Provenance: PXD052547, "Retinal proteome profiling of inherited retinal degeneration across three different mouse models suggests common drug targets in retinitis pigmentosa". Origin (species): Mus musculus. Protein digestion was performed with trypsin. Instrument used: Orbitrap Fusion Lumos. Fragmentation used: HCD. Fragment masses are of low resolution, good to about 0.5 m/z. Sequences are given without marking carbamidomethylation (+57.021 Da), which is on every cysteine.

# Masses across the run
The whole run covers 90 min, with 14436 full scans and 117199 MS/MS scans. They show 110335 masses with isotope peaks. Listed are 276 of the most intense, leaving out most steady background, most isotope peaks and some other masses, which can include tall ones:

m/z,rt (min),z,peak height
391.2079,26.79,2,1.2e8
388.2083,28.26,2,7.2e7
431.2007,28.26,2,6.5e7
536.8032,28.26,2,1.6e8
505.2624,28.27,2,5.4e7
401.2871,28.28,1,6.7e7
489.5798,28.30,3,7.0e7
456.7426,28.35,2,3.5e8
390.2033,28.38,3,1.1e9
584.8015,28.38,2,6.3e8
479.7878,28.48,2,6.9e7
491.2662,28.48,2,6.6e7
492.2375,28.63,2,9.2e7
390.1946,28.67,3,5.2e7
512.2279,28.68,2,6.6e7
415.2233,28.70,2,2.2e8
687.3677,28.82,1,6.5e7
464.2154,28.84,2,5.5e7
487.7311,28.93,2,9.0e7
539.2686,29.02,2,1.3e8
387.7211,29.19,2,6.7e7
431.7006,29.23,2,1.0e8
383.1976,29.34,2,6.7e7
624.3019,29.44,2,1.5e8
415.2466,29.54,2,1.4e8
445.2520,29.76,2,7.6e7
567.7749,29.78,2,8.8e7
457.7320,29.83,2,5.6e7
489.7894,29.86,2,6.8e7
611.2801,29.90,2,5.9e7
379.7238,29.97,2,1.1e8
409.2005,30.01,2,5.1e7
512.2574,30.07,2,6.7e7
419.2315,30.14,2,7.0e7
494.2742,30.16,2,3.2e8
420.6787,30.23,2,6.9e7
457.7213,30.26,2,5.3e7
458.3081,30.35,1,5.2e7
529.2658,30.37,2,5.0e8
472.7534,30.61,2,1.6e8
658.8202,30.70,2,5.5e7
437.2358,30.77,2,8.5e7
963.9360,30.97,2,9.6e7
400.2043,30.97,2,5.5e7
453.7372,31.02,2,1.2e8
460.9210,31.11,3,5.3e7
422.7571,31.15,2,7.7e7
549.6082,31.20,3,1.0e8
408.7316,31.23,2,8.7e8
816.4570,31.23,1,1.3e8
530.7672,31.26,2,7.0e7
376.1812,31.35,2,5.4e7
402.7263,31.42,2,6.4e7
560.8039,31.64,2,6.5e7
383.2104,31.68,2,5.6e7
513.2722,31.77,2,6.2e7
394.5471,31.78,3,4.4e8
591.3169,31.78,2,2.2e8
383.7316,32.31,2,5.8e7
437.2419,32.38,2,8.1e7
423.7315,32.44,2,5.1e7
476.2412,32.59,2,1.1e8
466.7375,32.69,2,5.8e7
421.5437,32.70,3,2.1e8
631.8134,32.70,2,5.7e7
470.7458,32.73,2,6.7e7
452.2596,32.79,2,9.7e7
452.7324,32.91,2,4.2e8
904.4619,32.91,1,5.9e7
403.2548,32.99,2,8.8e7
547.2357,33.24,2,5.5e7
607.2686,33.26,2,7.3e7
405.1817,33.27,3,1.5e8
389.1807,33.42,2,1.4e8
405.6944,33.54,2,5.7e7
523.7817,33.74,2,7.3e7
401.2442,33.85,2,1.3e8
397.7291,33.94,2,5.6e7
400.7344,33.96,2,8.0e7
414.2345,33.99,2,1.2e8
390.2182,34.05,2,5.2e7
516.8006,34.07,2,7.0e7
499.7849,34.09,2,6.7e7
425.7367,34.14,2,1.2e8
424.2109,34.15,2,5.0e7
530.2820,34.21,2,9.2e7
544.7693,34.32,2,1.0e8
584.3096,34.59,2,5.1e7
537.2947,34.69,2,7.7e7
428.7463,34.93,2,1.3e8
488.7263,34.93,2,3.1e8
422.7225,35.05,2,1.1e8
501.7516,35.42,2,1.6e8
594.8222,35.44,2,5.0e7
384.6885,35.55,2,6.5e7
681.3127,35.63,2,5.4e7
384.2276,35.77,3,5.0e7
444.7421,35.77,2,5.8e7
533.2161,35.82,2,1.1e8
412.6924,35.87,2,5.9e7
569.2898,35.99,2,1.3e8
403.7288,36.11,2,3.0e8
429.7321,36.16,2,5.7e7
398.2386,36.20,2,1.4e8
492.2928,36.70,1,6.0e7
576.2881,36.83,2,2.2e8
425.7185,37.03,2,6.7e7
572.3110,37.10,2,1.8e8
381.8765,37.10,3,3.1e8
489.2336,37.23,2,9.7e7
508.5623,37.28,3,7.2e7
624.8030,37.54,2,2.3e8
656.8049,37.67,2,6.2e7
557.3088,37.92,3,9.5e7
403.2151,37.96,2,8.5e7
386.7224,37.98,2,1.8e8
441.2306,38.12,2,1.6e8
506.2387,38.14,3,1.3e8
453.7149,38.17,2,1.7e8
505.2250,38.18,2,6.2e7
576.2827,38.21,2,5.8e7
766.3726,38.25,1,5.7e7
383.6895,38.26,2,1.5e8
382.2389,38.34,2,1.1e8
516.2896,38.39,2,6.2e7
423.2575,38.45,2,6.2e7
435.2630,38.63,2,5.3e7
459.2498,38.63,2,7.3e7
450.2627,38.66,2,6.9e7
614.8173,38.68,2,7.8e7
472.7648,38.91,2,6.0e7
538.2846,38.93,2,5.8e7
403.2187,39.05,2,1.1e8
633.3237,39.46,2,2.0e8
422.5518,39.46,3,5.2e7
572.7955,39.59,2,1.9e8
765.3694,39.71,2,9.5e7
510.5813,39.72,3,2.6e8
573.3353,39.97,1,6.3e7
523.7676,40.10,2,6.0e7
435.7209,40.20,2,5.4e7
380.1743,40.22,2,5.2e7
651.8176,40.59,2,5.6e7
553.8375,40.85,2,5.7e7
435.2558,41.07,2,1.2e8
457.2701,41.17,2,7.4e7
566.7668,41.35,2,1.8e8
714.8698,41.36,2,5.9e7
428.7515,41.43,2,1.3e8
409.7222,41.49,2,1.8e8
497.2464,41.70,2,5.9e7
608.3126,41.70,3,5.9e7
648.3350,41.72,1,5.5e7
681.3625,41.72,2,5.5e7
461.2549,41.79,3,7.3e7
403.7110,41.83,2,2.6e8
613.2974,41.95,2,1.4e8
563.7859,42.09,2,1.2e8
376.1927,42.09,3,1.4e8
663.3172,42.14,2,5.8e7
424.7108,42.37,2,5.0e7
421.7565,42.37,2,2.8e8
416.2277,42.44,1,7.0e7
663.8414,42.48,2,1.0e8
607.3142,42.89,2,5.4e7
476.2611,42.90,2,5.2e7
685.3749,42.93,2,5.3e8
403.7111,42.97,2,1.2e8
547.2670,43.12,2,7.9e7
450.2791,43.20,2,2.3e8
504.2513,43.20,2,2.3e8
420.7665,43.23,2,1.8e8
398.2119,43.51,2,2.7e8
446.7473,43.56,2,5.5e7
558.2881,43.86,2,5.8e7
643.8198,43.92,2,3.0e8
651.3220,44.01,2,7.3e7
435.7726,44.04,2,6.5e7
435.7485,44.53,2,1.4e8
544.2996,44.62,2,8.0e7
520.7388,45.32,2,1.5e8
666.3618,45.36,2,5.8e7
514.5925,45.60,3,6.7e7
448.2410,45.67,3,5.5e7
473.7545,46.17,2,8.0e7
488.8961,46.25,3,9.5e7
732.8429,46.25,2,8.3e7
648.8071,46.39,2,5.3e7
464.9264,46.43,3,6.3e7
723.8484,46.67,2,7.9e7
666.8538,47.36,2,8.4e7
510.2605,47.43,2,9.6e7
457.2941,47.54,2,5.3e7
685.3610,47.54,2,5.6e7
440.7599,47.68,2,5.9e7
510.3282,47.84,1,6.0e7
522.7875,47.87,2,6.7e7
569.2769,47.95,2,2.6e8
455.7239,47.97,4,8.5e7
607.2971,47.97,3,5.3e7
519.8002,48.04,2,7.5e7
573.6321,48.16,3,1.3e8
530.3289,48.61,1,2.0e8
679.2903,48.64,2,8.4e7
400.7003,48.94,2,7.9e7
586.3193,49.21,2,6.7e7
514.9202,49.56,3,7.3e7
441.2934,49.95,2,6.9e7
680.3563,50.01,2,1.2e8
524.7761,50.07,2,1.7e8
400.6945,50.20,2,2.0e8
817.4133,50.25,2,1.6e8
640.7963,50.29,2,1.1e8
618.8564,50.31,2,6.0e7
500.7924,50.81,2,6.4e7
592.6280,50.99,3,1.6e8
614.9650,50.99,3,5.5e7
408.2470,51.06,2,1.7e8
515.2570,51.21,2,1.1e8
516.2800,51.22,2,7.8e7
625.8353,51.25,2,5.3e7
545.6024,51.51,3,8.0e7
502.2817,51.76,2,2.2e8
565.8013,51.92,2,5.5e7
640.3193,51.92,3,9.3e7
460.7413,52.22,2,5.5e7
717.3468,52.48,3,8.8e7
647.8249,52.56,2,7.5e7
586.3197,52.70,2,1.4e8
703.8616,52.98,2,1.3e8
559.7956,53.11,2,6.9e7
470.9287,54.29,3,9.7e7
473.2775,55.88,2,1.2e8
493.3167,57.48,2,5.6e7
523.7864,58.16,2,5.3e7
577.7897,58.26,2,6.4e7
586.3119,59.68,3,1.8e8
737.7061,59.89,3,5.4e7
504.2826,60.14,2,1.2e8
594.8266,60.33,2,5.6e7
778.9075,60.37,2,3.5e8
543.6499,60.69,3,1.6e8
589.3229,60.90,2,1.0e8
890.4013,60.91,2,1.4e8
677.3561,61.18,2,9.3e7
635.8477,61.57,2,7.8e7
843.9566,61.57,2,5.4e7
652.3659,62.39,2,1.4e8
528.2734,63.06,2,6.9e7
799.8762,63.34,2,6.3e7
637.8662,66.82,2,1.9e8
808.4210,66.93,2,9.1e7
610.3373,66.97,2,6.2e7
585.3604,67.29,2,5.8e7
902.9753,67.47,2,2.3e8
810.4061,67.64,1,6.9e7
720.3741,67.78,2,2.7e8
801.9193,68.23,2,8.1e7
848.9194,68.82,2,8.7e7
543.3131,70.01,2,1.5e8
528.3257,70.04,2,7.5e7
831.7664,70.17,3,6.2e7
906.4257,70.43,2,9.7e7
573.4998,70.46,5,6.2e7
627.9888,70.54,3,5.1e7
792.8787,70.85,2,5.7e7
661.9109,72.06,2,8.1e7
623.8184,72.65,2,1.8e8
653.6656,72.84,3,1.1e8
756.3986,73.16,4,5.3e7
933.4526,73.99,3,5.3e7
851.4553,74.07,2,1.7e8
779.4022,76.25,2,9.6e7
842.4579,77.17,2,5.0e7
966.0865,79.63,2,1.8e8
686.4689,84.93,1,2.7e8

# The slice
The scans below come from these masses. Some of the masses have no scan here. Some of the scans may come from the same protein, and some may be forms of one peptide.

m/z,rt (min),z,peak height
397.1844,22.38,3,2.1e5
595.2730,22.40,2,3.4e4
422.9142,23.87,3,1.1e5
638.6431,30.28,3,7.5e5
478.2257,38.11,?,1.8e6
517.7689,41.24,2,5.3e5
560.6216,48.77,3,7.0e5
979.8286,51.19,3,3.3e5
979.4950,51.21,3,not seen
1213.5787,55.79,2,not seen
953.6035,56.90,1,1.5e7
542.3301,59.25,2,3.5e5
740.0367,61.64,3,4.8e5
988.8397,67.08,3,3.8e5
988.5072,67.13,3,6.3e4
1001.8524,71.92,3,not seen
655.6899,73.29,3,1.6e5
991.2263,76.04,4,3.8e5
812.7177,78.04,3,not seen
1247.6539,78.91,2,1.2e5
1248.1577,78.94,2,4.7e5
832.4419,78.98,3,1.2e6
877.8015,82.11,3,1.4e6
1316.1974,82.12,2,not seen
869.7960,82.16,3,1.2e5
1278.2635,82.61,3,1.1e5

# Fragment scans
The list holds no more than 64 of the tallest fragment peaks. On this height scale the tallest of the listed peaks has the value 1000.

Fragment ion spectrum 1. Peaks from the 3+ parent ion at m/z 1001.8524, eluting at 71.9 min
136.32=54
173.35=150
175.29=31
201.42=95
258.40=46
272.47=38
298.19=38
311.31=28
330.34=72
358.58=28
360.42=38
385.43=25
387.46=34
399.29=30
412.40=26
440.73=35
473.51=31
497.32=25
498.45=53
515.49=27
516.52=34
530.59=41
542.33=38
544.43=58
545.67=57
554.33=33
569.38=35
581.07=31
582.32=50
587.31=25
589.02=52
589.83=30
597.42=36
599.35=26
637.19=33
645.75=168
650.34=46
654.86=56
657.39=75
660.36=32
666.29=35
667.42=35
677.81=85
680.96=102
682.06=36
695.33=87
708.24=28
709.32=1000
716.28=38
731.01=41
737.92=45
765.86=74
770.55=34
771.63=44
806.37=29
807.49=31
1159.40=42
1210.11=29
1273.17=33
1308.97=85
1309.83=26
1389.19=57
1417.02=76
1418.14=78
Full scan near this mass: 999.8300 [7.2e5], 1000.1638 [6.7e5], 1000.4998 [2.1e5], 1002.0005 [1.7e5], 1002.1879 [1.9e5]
Peak labels:
ion	m/z
imm Y	136.32
a2	173.35
y1	175.29
b2	201.42
b3	330.34
y3	387.46
y4	515.49
b5	516.52
b6-18	569.38
b6	587.31
b12^2	645.75
b13^2	680.96
y13^2 or y6	709.32
y14^2	765.86
b25^2	1308.97
y13	1417.02
y13+i	1418.14
Putative peptide: TVEEGAETPVYLALLPPDATEPHGQLVR picked at isotope +1 [possible, 40%]; TVEEGAETPVYLALLPPDATEPHGQ(deam)LVR [unlikely, 30%]
Protein: Carbonyl reductase [NADPH] 3 (Cbr3, Q8K354), if the peptide is right

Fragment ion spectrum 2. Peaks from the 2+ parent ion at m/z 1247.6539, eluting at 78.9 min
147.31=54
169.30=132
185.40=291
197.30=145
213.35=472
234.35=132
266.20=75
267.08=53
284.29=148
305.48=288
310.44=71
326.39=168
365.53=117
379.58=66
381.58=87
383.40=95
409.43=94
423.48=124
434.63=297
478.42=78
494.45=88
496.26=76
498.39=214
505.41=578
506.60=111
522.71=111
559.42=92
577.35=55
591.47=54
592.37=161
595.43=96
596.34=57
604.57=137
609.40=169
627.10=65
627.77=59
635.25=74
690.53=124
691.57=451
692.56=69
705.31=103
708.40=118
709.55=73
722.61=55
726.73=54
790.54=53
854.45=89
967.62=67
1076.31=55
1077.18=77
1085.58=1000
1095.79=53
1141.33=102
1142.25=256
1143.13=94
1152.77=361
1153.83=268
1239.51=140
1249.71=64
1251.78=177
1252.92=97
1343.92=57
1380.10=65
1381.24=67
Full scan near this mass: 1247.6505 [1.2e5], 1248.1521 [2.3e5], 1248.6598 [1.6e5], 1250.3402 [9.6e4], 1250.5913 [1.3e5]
Peak labels:
ion	m/z
y1	147.31
a2	185.40
b2	213.35
y2	234.35
y3	305.48
b3	326.39
b4	423.48
a5	494.45
y5	505.41
y5+i	506.60
b5	522.71
b6-18	591.47
y6	604.57
b7-18 or y13^2	690.53
y7	691.57
y7+i	692.56
y8	854.45
y9	967.62
y20-18^2	1076.31
y10	1095.79
y11	1152.77
y11+i	1153.83
y12	1251.78
y12+i	1252.92
Putative peptide: VILPVSVDEYQVGQLYSVAEASK [confident, 99%]
Protein: Phosphatidylinositol transfer protein alpha isoform (Pitpna, P53810)

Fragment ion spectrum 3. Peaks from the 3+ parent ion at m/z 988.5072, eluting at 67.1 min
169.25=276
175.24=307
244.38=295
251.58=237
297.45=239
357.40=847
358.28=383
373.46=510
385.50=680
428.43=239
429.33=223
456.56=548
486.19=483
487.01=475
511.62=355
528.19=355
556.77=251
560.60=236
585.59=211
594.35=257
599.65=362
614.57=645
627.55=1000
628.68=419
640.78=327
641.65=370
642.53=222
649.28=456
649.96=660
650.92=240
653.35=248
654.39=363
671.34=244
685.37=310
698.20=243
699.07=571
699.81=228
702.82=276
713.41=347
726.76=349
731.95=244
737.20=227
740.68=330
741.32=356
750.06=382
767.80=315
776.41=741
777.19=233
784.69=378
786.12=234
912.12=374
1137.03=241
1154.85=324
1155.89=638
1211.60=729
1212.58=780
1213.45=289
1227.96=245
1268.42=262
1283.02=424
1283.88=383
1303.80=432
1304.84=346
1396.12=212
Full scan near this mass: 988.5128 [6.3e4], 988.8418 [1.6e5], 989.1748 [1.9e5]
Peak labels:
ion	m/z
y1	175.24
y3	385.50
y8^2	456.56
b11^2	585.59
y5	614.57
b6	627.55
b6+i	628.68
y6	713.41
y15^2	784.69
y10	1154.85
y11	1211.60
y12	1283.02
y12+i	1283.88
Putative peptide: FGGEHVPNSPFQVTALAGDQPTVQTPLR [confident, 99%]
Protein: Filamin-A (Flna, Q8BTM8)

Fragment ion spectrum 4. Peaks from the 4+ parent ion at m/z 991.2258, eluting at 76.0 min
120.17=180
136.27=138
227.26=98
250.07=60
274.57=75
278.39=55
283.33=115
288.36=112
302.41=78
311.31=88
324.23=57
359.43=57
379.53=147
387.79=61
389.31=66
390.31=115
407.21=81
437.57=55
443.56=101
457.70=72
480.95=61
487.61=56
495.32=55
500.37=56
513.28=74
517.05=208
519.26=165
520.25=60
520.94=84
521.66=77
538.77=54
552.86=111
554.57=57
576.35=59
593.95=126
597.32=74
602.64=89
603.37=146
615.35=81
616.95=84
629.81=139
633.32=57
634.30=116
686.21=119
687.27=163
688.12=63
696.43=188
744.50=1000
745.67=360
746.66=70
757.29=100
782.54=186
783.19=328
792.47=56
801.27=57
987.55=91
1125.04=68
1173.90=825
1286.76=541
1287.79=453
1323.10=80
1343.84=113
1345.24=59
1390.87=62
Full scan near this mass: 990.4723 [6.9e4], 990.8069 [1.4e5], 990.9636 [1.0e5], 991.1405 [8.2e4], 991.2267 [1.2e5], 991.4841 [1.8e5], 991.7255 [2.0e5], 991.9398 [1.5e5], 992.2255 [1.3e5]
Peak labels:
ion	m/z
imm F	120.17
imm Y	136.27
y5^2	324.23
b7^2	379.53
b8^2	443.56
b4	500.37
b9^2	517.05
b5-18	597.32
b11^2	602.64
b5	615.35
b6	686.21
y6	744.50
y6+i	745.67
b7	757.29
y20^3	782.54
y23^2	1343.84
b13	1390.87
Putative peptide: KEIEDAAQFATADPEPPLEELGYHIYSSDPPFEVR picked at isotope +1 [unlikely, 15%]; KEIEDAAQ(deam)FATADPEPPLEELGYHIYSSDPPFEVR [unlikely, 5%]; KEIEDAAQFATADPEPPLEELGYHIYSSDPPFEVR(cit) [unlikely, 5%]
Protein: Pyruvate dehydrogenase E1 component subunit alpha, somatic form, mitochondrial (Pdha1, P35486), if the peptide is right

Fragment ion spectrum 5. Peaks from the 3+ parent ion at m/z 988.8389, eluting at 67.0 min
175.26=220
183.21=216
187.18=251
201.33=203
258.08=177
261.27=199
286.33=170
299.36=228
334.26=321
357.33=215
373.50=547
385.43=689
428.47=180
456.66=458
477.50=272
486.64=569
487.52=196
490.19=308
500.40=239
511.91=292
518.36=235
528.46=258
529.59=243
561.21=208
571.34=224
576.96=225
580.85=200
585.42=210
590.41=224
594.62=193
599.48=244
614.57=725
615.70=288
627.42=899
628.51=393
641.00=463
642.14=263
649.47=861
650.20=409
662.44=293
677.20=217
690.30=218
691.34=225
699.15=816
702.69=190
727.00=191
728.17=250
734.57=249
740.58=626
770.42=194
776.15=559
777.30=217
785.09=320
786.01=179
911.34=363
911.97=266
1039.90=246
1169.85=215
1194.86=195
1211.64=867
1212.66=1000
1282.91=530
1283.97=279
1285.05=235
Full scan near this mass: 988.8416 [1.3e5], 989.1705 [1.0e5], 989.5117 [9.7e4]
Peak labels:
ion	m/z
y1	175.26
b2-18	187.18
y6^2	357.33
y3	385.43
y8^2	456.66
y4	486.64
y4+i	487.52
a5	500.40
b10^2	511.91
b5	528.46
b11^2	585.42
a6	599.48
y5	614.57
y5+i	615.70
b6	627.42
b6+i	628.51
b12^2	649.47
b13^2	699.15
b14-18^2	740.58
y9	1039.90
y11	1211.64
y12	1282.91
y12+i	1283.97
Putative peptide: FGGEHVPNSPFQVTALAGDQPTVQTPLR picked at isotope +1 [probable, 90%]
Protein: Filamin-A (Flna, Q8BTM8)

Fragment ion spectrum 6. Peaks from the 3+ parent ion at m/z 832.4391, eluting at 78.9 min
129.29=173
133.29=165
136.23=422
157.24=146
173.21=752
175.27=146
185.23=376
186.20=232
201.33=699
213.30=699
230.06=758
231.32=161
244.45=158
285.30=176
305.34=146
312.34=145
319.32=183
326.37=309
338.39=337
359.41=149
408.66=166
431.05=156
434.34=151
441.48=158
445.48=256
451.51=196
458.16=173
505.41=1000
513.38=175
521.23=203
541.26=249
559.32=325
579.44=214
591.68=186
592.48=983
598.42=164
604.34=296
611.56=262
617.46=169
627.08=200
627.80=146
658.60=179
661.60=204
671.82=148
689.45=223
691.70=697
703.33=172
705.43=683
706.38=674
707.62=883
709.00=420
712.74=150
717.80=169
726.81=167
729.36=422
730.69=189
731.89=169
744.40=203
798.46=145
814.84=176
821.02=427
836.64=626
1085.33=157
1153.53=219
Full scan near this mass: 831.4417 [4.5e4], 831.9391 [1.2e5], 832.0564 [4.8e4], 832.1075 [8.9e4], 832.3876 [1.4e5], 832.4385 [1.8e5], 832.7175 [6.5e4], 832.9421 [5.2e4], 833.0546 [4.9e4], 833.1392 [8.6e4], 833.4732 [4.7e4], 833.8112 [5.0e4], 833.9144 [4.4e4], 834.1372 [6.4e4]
Peak labels:
ion	m/z
y1-18	129.29
imm Y	136.23
a2	185.23
b2	213.30
y3	305.34
b3	326.37
y4	434.34
y5	505.41
y6	604.34
y12-18^2	617.46
b13-18^2 or y7	691.70
b15^2	821.02
y15^2	836.64
y20^2	1085.33
Putative peptide: VILPVSVDEYQVGQLYSVAEASK picked at isotope +1 [possible, 55%]; VILPVSVDEYQVGQ(deam)LYSVAEASK [unlikely, 30%]
Protein: Phosphatidylinositol transfer protein alpha isoform (Pitpna, P53810)

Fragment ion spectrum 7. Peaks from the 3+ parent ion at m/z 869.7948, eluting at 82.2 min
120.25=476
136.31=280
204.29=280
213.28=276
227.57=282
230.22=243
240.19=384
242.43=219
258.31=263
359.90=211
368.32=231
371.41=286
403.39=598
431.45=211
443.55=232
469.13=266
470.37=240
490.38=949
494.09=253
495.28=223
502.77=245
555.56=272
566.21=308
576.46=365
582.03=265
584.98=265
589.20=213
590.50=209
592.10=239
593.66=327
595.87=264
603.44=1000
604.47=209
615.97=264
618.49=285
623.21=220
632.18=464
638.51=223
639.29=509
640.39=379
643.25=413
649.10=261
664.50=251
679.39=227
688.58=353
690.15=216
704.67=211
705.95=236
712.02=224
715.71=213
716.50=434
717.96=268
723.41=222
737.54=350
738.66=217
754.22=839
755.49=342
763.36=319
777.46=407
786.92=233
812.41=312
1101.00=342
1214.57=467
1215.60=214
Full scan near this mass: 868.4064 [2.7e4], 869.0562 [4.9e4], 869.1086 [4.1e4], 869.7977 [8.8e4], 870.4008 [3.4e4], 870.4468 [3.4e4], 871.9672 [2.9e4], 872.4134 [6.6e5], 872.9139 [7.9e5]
Peak labels:
ion	m/z
y3	403.39
y4	490.38
y5	603.44
y5+i	604.47
y11^2	664.50
y12-18^2	705.95
y6	716.50
y10	1214.57
y10+i	1215.60
Putative peptide: DKENSVLTYQTILEQQILSIDR picked at isotope +1 [possible, 60%]
Protein: Protein phosphatase 1L (Ppm1l, Q8BHN0), if the peptide is right

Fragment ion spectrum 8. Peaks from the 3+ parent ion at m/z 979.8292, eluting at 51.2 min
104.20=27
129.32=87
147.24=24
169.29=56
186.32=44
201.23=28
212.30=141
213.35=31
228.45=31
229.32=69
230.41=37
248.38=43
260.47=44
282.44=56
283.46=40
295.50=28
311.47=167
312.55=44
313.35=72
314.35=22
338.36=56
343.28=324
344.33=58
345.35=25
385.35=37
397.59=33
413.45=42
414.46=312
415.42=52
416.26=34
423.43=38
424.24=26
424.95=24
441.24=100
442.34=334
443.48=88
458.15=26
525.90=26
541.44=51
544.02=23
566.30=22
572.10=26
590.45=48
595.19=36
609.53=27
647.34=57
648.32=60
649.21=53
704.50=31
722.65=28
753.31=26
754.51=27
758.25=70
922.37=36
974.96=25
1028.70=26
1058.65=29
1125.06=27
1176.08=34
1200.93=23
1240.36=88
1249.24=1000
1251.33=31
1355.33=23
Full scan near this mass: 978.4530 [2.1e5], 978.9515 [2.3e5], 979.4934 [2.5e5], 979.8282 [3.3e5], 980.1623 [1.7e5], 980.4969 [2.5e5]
Peak labels:
ion	m/z
y1-18	129.32
y1	147.24
a2	201.23
b2	229.32
y2	248.38
b3	343.28
a4	414.46
b4	442.34
b4+i	443.48
y5	590.45
b7	754.51
y13^2	758.25
y9	1058.65
Putative peptide: MPNVPNTQPAIMKPTEEHPAYTQITK picked at isotope +1 [probable, 85%]
Protein: Secretory carrier-associated membrane protein 1 (Scamp1, Q8K021)

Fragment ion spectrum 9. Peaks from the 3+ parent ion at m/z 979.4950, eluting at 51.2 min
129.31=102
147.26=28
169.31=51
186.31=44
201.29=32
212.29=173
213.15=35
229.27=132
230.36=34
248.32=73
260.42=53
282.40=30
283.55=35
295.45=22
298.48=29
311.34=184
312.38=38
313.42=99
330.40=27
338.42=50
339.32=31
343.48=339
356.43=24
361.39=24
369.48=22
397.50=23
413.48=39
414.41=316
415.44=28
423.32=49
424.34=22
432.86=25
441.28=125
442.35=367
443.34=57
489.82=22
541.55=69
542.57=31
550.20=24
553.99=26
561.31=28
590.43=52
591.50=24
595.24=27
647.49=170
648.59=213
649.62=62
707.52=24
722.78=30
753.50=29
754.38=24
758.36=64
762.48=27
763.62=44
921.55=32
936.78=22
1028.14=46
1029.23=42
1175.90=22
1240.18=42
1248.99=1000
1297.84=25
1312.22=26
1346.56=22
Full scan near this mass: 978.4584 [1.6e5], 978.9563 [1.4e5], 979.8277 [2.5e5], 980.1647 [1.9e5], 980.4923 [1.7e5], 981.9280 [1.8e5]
Peak labels:
ion	m/z
y1-18	129.31
y1	147.26
a2	201.29
b2-17	212.29
b2	229.27
y2	248.32
b3 or y3-18	343.48
y3	361.39
a4	414.41
b4	442.35
b4+i	443.34
y5	590.43
y5+i	591.50
y17-18^3	647.49
y6	753.50
y8	921.55
y18^2	1028.14
y23^2	1297.84
Putative peptide: MPNVPNTQPAIMKPTEEHPAYTQITK [probable, 90%]
Protein: Secretory carrier-associated membrane protein 1 (Scamp1, Q8K021)

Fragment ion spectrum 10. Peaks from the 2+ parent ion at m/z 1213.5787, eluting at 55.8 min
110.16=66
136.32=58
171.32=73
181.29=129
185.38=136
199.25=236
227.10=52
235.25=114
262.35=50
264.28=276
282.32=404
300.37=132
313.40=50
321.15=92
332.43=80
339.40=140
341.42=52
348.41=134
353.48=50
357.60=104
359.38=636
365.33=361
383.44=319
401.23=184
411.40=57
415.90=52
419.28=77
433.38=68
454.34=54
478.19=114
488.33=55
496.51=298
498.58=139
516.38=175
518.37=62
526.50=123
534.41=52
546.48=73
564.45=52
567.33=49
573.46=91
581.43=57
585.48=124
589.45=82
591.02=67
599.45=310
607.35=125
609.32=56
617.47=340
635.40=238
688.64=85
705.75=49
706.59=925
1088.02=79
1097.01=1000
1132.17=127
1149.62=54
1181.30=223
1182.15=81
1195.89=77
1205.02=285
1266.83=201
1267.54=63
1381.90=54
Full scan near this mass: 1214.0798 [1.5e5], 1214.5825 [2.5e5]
Peak labels:
ion	m/z
imm H	110.16
b2	235.25
y2	262.35
b3	332.43
y3-18	341.42
y3	359.38
b4	433.38
y4	496.51
b5-18	516.38
b5	534.41
b6-18	617.47
b6	635.40
y6	706.59
y20^2	1097.01
p-18^2	1205.02
y11	1266.83
y12	1381.90
Putative peptide: YAPTTTPSPEDGFEVQPLHPDK [confident, 99%]
Protein: Sodium- and chloride-dependent glycine transporter 1 (Slc6a9, P28571)

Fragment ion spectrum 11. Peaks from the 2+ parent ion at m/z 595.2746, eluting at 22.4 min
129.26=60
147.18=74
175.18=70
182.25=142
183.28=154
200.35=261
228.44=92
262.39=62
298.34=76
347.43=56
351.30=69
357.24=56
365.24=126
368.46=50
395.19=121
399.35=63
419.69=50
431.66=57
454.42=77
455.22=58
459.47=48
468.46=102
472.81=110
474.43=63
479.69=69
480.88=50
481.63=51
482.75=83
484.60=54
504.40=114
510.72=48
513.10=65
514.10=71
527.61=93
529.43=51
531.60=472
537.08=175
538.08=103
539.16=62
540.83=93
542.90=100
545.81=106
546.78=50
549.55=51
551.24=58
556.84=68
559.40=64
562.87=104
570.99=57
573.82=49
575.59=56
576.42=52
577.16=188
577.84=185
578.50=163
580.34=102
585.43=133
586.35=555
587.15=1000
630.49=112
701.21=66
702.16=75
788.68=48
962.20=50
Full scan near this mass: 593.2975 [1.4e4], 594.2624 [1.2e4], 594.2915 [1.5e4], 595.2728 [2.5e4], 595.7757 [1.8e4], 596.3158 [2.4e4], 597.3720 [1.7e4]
Peak labels:
ion	m/z
y1	175.18
y6^2	351.30
y3	399.35
y9-18^2	472.81
y10^2	531.60
y4	559.40
p-18^2	586.35
p-17^2	587.15
y5	630.49
y6	701.21
Putative peptide: QVSSSAACHSR [confident, 99%]
Protein: Protein arginine N-methyltransferase 7 (Prmt7, Q922X9)

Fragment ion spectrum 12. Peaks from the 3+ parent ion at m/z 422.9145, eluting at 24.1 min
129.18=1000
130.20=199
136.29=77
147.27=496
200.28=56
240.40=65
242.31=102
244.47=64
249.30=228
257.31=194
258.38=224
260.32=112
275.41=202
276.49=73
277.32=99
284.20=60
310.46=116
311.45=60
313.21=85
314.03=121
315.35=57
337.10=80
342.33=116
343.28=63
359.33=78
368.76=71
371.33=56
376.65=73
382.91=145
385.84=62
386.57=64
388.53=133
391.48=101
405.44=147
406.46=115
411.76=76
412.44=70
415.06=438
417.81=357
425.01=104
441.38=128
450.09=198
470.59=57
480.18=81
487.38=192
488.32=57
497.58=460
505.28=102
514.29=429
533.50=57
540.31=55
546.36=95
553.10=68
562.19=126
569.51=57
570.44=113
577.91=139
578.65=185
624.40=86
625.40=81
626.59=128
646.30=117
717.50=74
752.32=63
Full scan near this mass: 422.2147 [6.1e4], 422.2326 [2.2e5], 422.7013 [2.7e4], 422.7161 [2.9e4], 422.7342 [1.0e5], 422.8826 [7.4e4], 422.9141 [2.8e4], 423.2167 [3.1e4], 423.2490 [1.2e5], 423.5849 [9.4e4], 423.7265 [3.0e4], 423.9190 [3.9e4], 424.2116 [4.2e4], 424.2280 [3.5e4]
Peak labels:
ion	m/z
b5-18^2	249.30
b5^2	258.38
y4^2	277.32
y6^2	376.65
y8^2	505.28
y9^2	562.19
y5	624.40
y6	752.32
Putative peptide: GSLEKQAKHLR [likely, 80%]; KTSTSHKPPRK [unlikely, 10%]
Protein: Double-stranded RNA-binding protein Staufen homolog 2 (Stau2, Q8CJ67), if the peptide is right

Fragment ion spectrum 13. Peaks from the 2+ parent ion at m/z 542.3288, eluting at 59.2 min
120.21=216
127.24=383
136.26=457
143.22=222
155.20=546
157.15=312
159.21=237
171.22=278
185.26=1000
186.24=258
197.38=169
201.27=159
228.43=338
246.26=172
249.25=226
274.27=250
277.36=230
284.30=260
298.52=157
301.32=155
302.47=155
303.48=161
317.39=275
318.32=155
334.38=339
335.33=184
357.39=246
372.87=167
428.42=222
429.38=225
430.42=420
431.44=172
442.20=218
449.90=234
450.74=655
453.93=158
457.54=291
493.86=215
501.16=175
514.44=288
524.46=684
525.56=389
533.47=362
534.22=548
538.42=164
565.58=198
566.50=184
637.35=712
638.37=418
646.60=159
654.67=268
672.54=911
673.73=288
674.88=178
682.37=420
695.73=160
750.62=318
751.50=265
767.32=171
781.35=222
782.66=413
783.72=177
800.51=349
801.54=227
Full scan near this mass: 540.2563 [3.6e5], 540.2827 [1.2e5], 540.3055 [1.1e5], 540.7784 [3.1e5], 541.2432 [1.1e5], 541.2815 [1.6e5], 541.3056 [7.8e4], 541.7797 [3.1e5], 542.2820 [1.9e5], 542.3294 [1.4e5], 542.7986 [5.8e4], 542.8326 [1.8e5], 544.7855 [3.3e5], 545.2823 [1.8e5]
Peak labels:
ion	m/z
a2 or y1-18	157.15
b2	185.26
y2	246.26
b3	284.30
y3	317.39
y4	430.42
p-18^2	533.47
y6	672.54
y6+i	673.73
y7	800.51
y7+i	801.54
Putative peptide: LAVQEILAAR [confident, 99%]
Protein: Ankyrin repeat domain-containing protein 33B (Ankrd33b, Q3U0L2)

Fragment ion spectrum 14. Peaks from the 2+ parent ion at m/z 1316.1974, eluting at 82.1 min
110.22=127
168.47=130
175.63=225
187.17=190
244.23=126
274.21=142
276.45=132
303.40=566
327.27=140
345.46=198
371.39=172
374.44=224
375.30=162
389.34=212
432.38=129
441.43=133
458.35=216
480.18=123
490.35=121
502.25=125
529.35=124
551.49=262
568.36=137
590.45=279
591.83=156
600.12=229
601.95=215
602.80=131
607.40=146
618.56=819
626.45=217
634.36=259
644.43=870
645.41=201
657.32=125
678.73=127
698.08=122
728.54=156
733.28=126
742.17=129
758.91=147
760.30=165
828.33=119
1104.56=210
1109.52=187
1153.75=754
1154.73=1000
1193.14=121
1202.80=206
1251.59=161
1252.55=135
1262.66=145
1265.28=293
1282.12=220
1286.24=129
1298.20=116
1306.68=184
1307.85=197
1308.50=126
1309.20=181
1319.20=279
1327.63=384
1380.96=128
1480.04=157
Peak labels:
ion	m/z
y2	303.40
b3-18	327.27
b3	345.46
y3	432.38
b4-17	441.43
b4	458.35
a5	590.45
b5	618.56
y5-18	626.45
y5	644.43
y5+i	645.41
b7 or b14-18^2	828.33
b9	1104.56
y10	1153.75
b10	1251.59
b10+i	1252.55
y12	1380.96
Putative peptide: KTDLCPIYIFVQPPSLDVLEQR [confident, 99%]
Protein: Guanylate kinase (Guk1, Q64520)

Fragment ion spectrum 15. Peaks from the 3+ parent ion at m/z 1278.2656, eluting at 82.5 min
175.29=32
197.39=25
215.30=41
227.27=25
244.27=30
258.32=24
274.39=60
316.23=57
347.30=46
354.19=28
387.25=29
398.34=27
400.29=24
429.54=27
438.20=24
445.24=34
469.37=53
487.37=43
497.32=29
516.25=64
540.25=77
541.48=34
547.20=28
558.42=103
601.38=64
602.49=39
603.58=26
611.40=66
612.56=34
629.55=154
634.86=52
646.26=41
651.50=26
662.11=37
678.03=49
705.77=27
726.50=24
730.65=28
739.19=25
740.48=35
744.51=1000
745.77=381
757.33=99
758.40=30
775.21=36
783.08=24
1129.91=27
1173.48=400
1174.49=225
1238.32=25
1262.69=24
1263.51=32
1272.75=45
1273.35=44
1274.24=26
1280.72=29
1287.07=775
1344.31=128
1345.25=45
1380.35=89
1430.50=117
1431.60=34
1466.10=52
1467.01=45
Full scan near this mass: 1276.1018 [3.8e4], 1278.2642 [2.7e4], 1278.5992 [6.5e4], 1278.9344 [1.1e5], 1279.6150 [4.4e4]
Peak labels:
ion	m/z
y1	175.29
a2	215.30
y2	274.39
b4-18	469.37
b4	487.37
b5	558.42
b6-18	611.40
b6-18+i	612.56
b6 or y5-18	629.55
y6-18	726.50
b7-17	740.48
y6	744.51
b7	757.33
b7+i	758.40
y20^2	1173.48
Putative peptide: EIEDAAQFATADPEPPLEELGYHIYSSDPPFEVR [probable, 90%]
Protein: Pyruvate dehydrogenase E1 component subunit alpha, somatic form, mitochondrial (Pdha1, P35486)

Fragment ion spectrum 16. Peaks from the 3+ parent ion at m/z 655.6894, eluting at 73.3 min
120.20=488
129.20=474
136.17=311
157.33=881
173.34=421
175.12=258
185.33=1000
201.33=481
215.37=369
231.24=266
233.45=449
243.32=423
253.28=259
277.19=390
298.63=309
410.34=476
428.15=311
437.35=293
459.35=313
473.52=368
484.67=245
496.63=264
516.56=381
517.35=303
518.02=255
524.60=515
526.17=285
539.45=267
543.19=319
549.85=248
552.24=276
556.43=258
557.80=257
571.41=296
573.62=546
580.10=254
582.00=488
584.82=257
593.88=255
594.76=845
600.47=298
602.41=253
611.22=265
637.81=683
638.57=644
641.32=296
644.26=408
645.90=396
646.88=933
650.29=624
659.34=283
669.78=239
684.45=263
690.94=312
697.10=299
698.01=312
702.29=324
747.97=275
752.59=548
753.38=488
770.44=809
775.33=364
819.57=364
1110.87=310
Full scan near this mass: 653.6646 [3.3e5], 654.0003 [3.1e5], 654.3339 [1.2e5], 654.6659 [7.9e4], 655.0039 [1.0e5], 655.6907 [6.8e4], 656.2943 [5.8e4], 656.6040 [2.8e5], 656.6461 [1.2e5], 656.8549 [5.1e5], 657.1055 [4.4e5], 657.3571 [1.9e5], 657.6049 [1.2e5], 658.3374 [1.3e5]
Peak labels:
ion	m/z
imm F	120.20
y1-18	129.20
y3^2	175.12
b9^2	524.60
y10^2	582.00
y11^2	645.90
b13^2	752.59
y7	819.57
Putative peptide: ALIEFTKPFVEEVISDK [probable, 90%]
Protein: Glomulin (Glmn, Q8BZM1)

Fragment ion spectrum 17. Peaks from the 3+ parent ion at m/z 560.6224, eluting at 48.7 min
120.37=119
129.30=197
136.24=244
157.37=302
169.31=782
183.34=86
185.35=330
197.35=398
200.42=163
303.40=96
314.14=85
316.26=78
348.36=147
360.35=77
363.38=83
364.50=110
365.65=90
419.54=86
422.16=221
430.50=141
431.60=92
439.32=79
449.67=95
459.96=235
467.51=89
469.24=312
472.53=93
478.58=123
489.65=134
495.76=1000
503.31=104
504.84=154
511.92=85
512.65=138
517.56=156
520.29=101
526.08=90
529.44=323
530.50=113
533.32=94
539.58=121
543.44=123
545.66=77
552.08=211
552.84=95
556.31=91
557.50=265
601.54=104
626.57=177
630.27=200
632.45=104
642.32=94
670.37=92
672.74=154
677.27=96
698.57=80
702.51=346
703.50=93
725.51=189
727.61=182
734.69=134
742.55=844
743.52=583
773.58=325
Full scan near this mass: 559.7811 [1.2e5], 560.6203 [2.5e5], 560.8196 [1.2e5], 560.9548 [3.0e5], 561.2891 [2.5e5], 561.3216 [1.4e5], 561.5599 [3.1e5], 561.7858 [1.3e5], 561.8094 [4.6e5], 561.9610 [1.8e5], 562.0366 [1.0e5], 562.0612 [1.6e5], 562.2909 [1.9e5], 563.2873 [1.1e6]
Peak labels:
ion	m/z
imm F	120.37
b8^2	478.58
y9^2	504.84
b4	543.44
y6	725.51
Putative peptide: QEREEALVRGAFM(ox)K [probable, 90%]
Protein: Leucine-rich melanocyte differentiation-associated protein (Lrmda, Q9D9B4)

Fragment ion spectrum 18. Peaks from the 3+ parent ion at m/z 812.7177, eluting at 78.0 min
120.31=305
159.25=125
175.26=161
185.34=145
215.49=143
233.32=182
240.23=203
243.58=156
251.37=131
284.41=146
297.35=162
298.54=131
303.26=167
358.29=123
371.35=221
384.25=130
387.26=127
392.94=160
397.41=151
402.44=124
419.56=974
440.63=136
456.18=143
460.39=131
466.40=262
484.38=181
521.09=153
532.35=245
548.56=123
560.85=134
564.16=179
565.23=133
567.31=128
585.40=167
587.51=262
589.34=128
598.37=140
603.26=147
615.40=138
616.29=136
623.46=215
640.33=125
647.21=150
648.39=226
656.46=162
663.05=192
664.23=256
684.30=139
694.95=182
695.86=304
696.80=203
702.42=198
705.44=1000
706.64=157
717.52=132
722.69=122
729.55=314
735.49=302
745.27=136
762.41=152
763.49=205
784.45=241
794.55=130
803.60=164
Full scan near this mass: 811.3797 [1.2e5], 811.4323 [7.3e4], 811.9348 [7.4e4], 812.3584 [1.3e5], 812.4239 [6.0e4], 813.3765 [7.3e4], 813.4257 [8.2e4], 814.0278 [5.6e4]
Peak labels:
ion	m/z
imm F	120.31
y1	175.26
b3	371.35
b4	484.38
b5	585.40
b10^2	587.51
y5	648.39
b6	656.46
b12^2	694.95
y6	705.44
y6+i	706.64
b7	784.45
Putative peptide: CPLLTAQFLEQSEDVGNDPFR [confident, 99%]
Protein: Glomulin (Glmn, Q8BZM1)

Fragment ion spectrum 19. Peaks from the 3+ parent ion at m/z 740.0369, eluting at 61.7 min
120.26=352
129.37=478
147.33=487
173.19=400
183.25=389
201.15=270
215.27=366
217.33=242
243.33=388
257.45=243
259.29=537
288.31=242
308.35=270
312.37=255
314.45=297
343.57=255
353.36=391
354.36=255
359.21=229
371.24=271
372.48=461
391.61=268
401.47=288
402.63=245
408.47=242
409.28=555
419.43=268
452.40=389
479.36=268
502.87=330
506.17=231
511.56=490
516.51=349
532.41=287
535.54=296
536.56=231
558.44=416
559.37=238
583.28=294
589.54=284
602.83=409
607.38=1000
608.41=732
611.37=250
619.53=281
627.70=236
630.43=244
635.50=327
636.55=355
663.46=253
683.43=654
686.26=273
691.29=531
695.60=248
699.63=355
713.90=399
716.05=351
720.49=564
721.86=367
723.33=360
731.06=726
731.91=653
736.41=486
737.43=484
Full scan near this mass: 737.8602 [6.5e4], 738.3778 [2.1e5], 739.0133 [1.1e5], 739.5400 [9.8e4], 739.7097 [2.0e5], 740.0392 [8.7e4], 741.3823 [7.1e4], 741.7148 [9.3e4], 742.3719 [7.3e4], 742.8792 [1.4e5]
Peak labels:
ion	m/z
imm F	120.26
a2	173.19
b2	201.15
b4-18	371.24
y3	419.43
y4	506.17
y10^2 or b6-18	583.28
y5	607.38
y12^2	716.05
y6	720.49
Putative peptide: EATSVLGEHQALCTITSFPR picked at isotope +1 [possible, 60%]
Protein: Glutamate--cysteine ligase catalytic subunit (Gclc, P97494), if the peptide is right

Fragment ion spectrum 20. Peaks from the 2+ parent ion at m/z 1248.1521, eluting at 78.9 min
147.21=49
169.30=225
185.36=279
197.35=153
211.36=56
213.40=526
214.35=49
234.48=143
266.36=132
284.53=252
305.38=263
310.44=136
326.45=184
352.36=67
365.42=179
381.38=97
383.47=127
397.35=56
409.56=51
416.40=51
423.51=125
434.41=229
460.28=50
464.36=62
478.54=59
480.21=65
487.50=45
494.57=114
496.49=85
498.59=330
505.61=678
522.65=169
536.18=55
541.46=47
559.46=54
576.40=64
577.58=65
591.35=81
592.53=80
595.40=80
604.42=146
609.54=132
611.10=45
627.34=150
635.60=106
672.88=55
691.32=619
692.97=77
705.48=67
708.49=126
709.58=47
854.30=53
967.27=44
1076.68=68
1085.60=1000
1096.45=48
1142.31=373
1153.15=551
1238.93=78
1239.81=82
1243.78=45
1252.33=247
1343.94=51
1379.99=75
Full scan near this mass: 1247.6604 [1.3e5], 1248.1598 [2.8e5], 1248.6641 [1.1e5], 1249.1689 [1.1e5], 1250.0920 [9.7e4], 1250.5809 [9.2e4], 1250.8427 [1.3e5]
Compared with scan 2, this peptide measures about 1.00 Da heavier. The peaks in common include scan 2's b3, b4, b5, y1, y2, y3, y5 and y6.
Peak labels:
ion	m/z
y1	147.21
a2	185.36
b2	213.40
y2	234.48
y3	305.38
b3	326.45
y4-18	416.40
b4	423.51
y4	434.41
y5-18	487.50
a5	494.57
y5	505.61
b5	522.65
y11^2	577.58
y6	604.42
b6	609.54
y13^2 or y7	691.32
b7	708.49
b7+i	709.58
y20^2	1085.60
y21^2	1142.31
b11	1243.78
Putative peptide: VILPVSVDEYQVGQ(deam)LYSVAEASK [confident, 98%]
Protein: Phosphatidylinositol transfer protein alpha isoform (Pitpna, P53810)

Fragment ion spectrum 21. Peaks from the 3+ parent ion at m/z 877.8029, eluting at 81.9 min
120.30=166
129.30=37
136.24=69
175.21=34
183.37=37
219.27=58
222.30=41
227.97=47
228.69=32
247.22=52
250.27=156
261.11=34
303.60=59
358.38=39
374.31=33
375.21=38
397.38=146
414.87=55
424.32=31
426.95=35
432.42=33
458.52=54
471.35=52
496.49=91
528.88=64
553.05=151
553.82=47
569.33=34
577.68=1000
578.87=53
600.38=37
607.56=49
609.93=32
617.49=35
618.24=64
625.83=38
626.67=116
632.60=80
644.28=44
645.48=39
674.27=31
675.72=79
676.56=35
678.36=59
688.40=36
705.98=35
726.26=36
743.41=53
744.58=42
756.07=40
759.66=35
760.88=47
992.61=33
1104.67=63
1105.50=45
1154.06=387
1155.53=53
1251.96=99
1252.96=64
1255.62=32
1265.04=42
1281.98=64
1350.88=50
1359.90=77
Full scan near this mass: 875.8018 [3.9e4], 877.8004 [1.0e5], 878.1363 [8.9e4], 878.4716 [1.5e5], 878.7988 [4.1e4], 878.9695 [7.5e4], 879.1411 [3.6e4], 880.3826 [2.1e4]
The same neutral mass as scan 14, in a different charge state and at about the same time. Recurring here: that scan's b4, b10, y2, y3 and y10.
Peak labels:
ion	m/z
imm F	120.30
imm Y	136.24
y2	303.60
y3	432.42
b4	458.52
b8^2	496.49
b9^2	553.05
y10^2	577.68
b10^2 or y5-18	626.67
y6	759.66
y10	1154.06
b10	1251.96
b10+i	1252.96
y11	1281.98
b11	1350.88
Putative peptide: KTDLCPIYIFVQPPSLDVLEQR [confident, 99%]
Protein: Guanylate kinase (Guk1, Q64520)

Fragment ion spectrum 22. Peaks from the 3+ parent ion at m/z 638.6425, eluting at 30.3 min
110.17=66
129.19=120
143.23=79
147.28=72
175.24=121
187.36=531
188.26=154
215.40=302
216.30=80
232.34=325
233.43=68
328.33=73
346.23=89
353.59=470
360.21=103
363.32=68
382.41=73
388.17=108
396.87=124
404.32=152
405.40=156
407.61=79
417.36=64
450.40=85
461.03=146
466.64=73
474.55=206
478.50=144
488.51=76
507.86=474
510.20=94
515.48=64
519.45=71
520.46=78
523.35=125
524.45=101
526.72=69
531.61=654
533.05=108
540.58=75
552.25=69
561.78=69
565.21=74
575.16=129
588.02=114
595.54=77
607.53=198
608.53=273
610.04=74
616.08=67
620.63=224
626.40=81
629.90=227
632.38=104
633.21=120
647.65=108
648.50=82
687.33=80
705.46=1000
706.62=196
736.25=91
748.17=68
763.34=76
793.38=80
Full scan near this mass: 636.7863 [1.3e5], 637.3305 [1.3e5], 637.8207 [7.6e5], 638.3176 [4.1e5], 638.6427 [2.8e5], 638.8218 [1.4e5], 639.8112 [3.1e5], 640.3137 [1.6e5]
Peak labels:
ion	m/z
imm H	110.17
a2	143.23
y1	175.24
y7^2	353.59
y3	363.32
b8^2 or y8^2	396.87
y4	450.40
b9^2	461.03
b5	478.50
b11^2	533.05
b6	607.53
y6	608.53
y7	705.46
y7+i	706.62
Putative peptide: GLVHAEQGQGSGSPTGSSTR picked at isotope +1 [likely, 70%]; GLVHAEQ(deam)GQGSGSPTGSSTR [unlikely, 20%]
Protein: Mitochondrial potassium channel (Ccdc51, Q3URS9)

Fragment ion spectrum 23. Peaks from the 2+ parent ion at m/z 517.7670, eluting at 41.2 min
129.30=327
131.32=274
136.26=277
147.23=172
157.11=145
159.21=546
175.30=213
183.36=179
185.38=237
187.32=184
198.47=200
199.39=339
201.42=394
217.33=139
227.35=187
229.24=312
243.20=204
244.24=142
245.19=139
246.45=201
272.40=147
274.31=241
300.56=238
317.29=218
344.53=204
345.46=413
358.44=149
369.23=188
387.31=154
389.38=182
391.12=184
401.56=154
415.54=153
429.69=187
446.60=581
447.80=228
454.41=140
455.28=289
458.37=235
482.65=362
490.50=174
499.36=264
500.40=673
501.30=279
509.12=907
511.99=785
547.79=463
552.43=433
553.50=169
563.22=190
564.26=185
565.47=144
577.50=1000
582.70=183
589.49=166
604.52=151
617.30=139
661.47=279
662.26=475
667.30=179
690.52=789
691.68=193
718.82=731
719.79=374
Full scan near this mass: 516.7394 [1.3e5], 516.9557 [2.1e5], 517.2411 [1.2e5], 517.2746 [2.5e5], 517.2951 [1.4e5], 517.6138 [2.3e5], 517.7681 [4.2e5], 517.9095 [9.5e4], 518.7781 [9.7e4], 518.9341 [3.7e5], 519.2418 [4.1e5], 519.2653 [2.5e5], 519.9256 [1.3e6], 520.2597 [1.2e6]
Peak labels:
ion	m/z
a2	131.32
b2	159.21
y1	175.30
y2	246.45
a4	317.29
y3 or b4	345.46
y4	446.60
y4+i	447.80
b5	458.37
y9^2	482.65
p-18^2	509.12
y5	577.50
b6	589.49
y6 or b7	690.52
Putative peptide: ASGELMTVAR [confident, 99%]
Protein: Glutamate--cysteine ligase catalytic subunit (Gclc, P97494)

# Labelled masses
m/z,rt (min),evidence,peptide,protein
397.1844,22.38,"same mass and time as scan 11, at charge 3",QVSSSAACHSR,Prmt7
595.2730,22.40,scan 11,QVSSSAACHSR,Prmt7
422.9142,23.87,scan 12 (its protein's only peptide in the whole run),GSLEKQAKHLR (uncertain),"Stau2, if the peptide is right (rests on one peptide)"
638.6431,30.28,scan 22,GLVHAEQGQGSGSPTGSSTR picked at isotope +1 (modification uncertain),Ccdc51
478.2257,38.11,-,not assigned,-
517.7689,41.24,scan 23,ASGELMTVAR,Gclc
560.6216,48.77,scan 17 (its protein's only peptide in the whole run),QEREEALVRGAFM(ox)K,Lrmda (rests on one peptide)
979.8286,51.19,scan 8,MPNVPNTQPAIMKPTEEHPAYTQITK picked at isotope +1,Scamp1
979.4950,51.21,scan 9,MPNVPNTQPAIMKPTEEHPAYTQITK,Scamp1
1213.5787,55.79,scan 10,YAPTTTPSPEDGFEVQPLHPDK,Slc6a9
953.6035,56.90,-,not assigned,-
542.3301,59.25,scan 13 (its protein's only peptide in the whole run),LAVQEILAAR,Ankrd33b (rests on one peptide)
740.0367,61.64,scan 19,EATSVLGEHQALCTITSFPR picked at isotope +1 (uncertain),"Gclc, if the peptide is right"
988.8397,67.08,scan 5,FGGEHVPNSPFQVTALAGDQPTVQTPLR picked at isotope +1,Flna
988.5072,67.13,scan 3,FGGEHVPNSPFQVTALAGDQPTVQTPLR,Flna
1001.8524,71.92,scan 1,TVEEGAETPVYLALLPPDATEPHGQLVR picked at isotope +1 (only a guess),"Cbr3, if the peptide is right"
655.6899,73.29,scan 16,ALIEFTKPFVEEVISDK,Glmn
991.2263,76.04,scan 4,KEIEDAAQFATADPEPPLEELGYHIYSSDPPFEVR picked at isotope +1 (only a guess),"Pdha1, if the peptide is right"
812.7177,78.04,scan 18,CPLLTAQFLEQSEDVGNDPFR,Glmn
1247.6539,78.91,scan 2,VILPVSVDEYQVGQLYSVAEASK,Pitpna
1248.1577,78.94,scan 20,VILPVSVDEYQVGQ(deam)LYSVAEASK,Pitpna
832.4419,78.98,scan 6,VILPVSVDEYQVGQLYSVAEASK picked at isotope +1 (uncertain),Pitpna
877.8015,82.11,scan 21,KTDLCPIYIFVQPPSLDVLEQR,Guk1
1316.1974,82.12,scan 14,KTDLCPIYIFVQPPSLDVLEQR,Guk1
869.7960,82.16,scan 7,DKENSVLTYQTILEQQILSIDR picked at isotope +1 (uncertain),"Ppm1l, if the peptide is right"
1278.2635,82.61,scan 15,EIEDAAQFATADPEPPLEELGYHIYSSDPPFEVR,Pdha1

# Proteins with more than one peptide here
- Scans 16 and 18: 2 peptides of Glomulin (Glmn, Q8BZM1). These scans cover residues 179-195 and 217-237 of its 596 residues.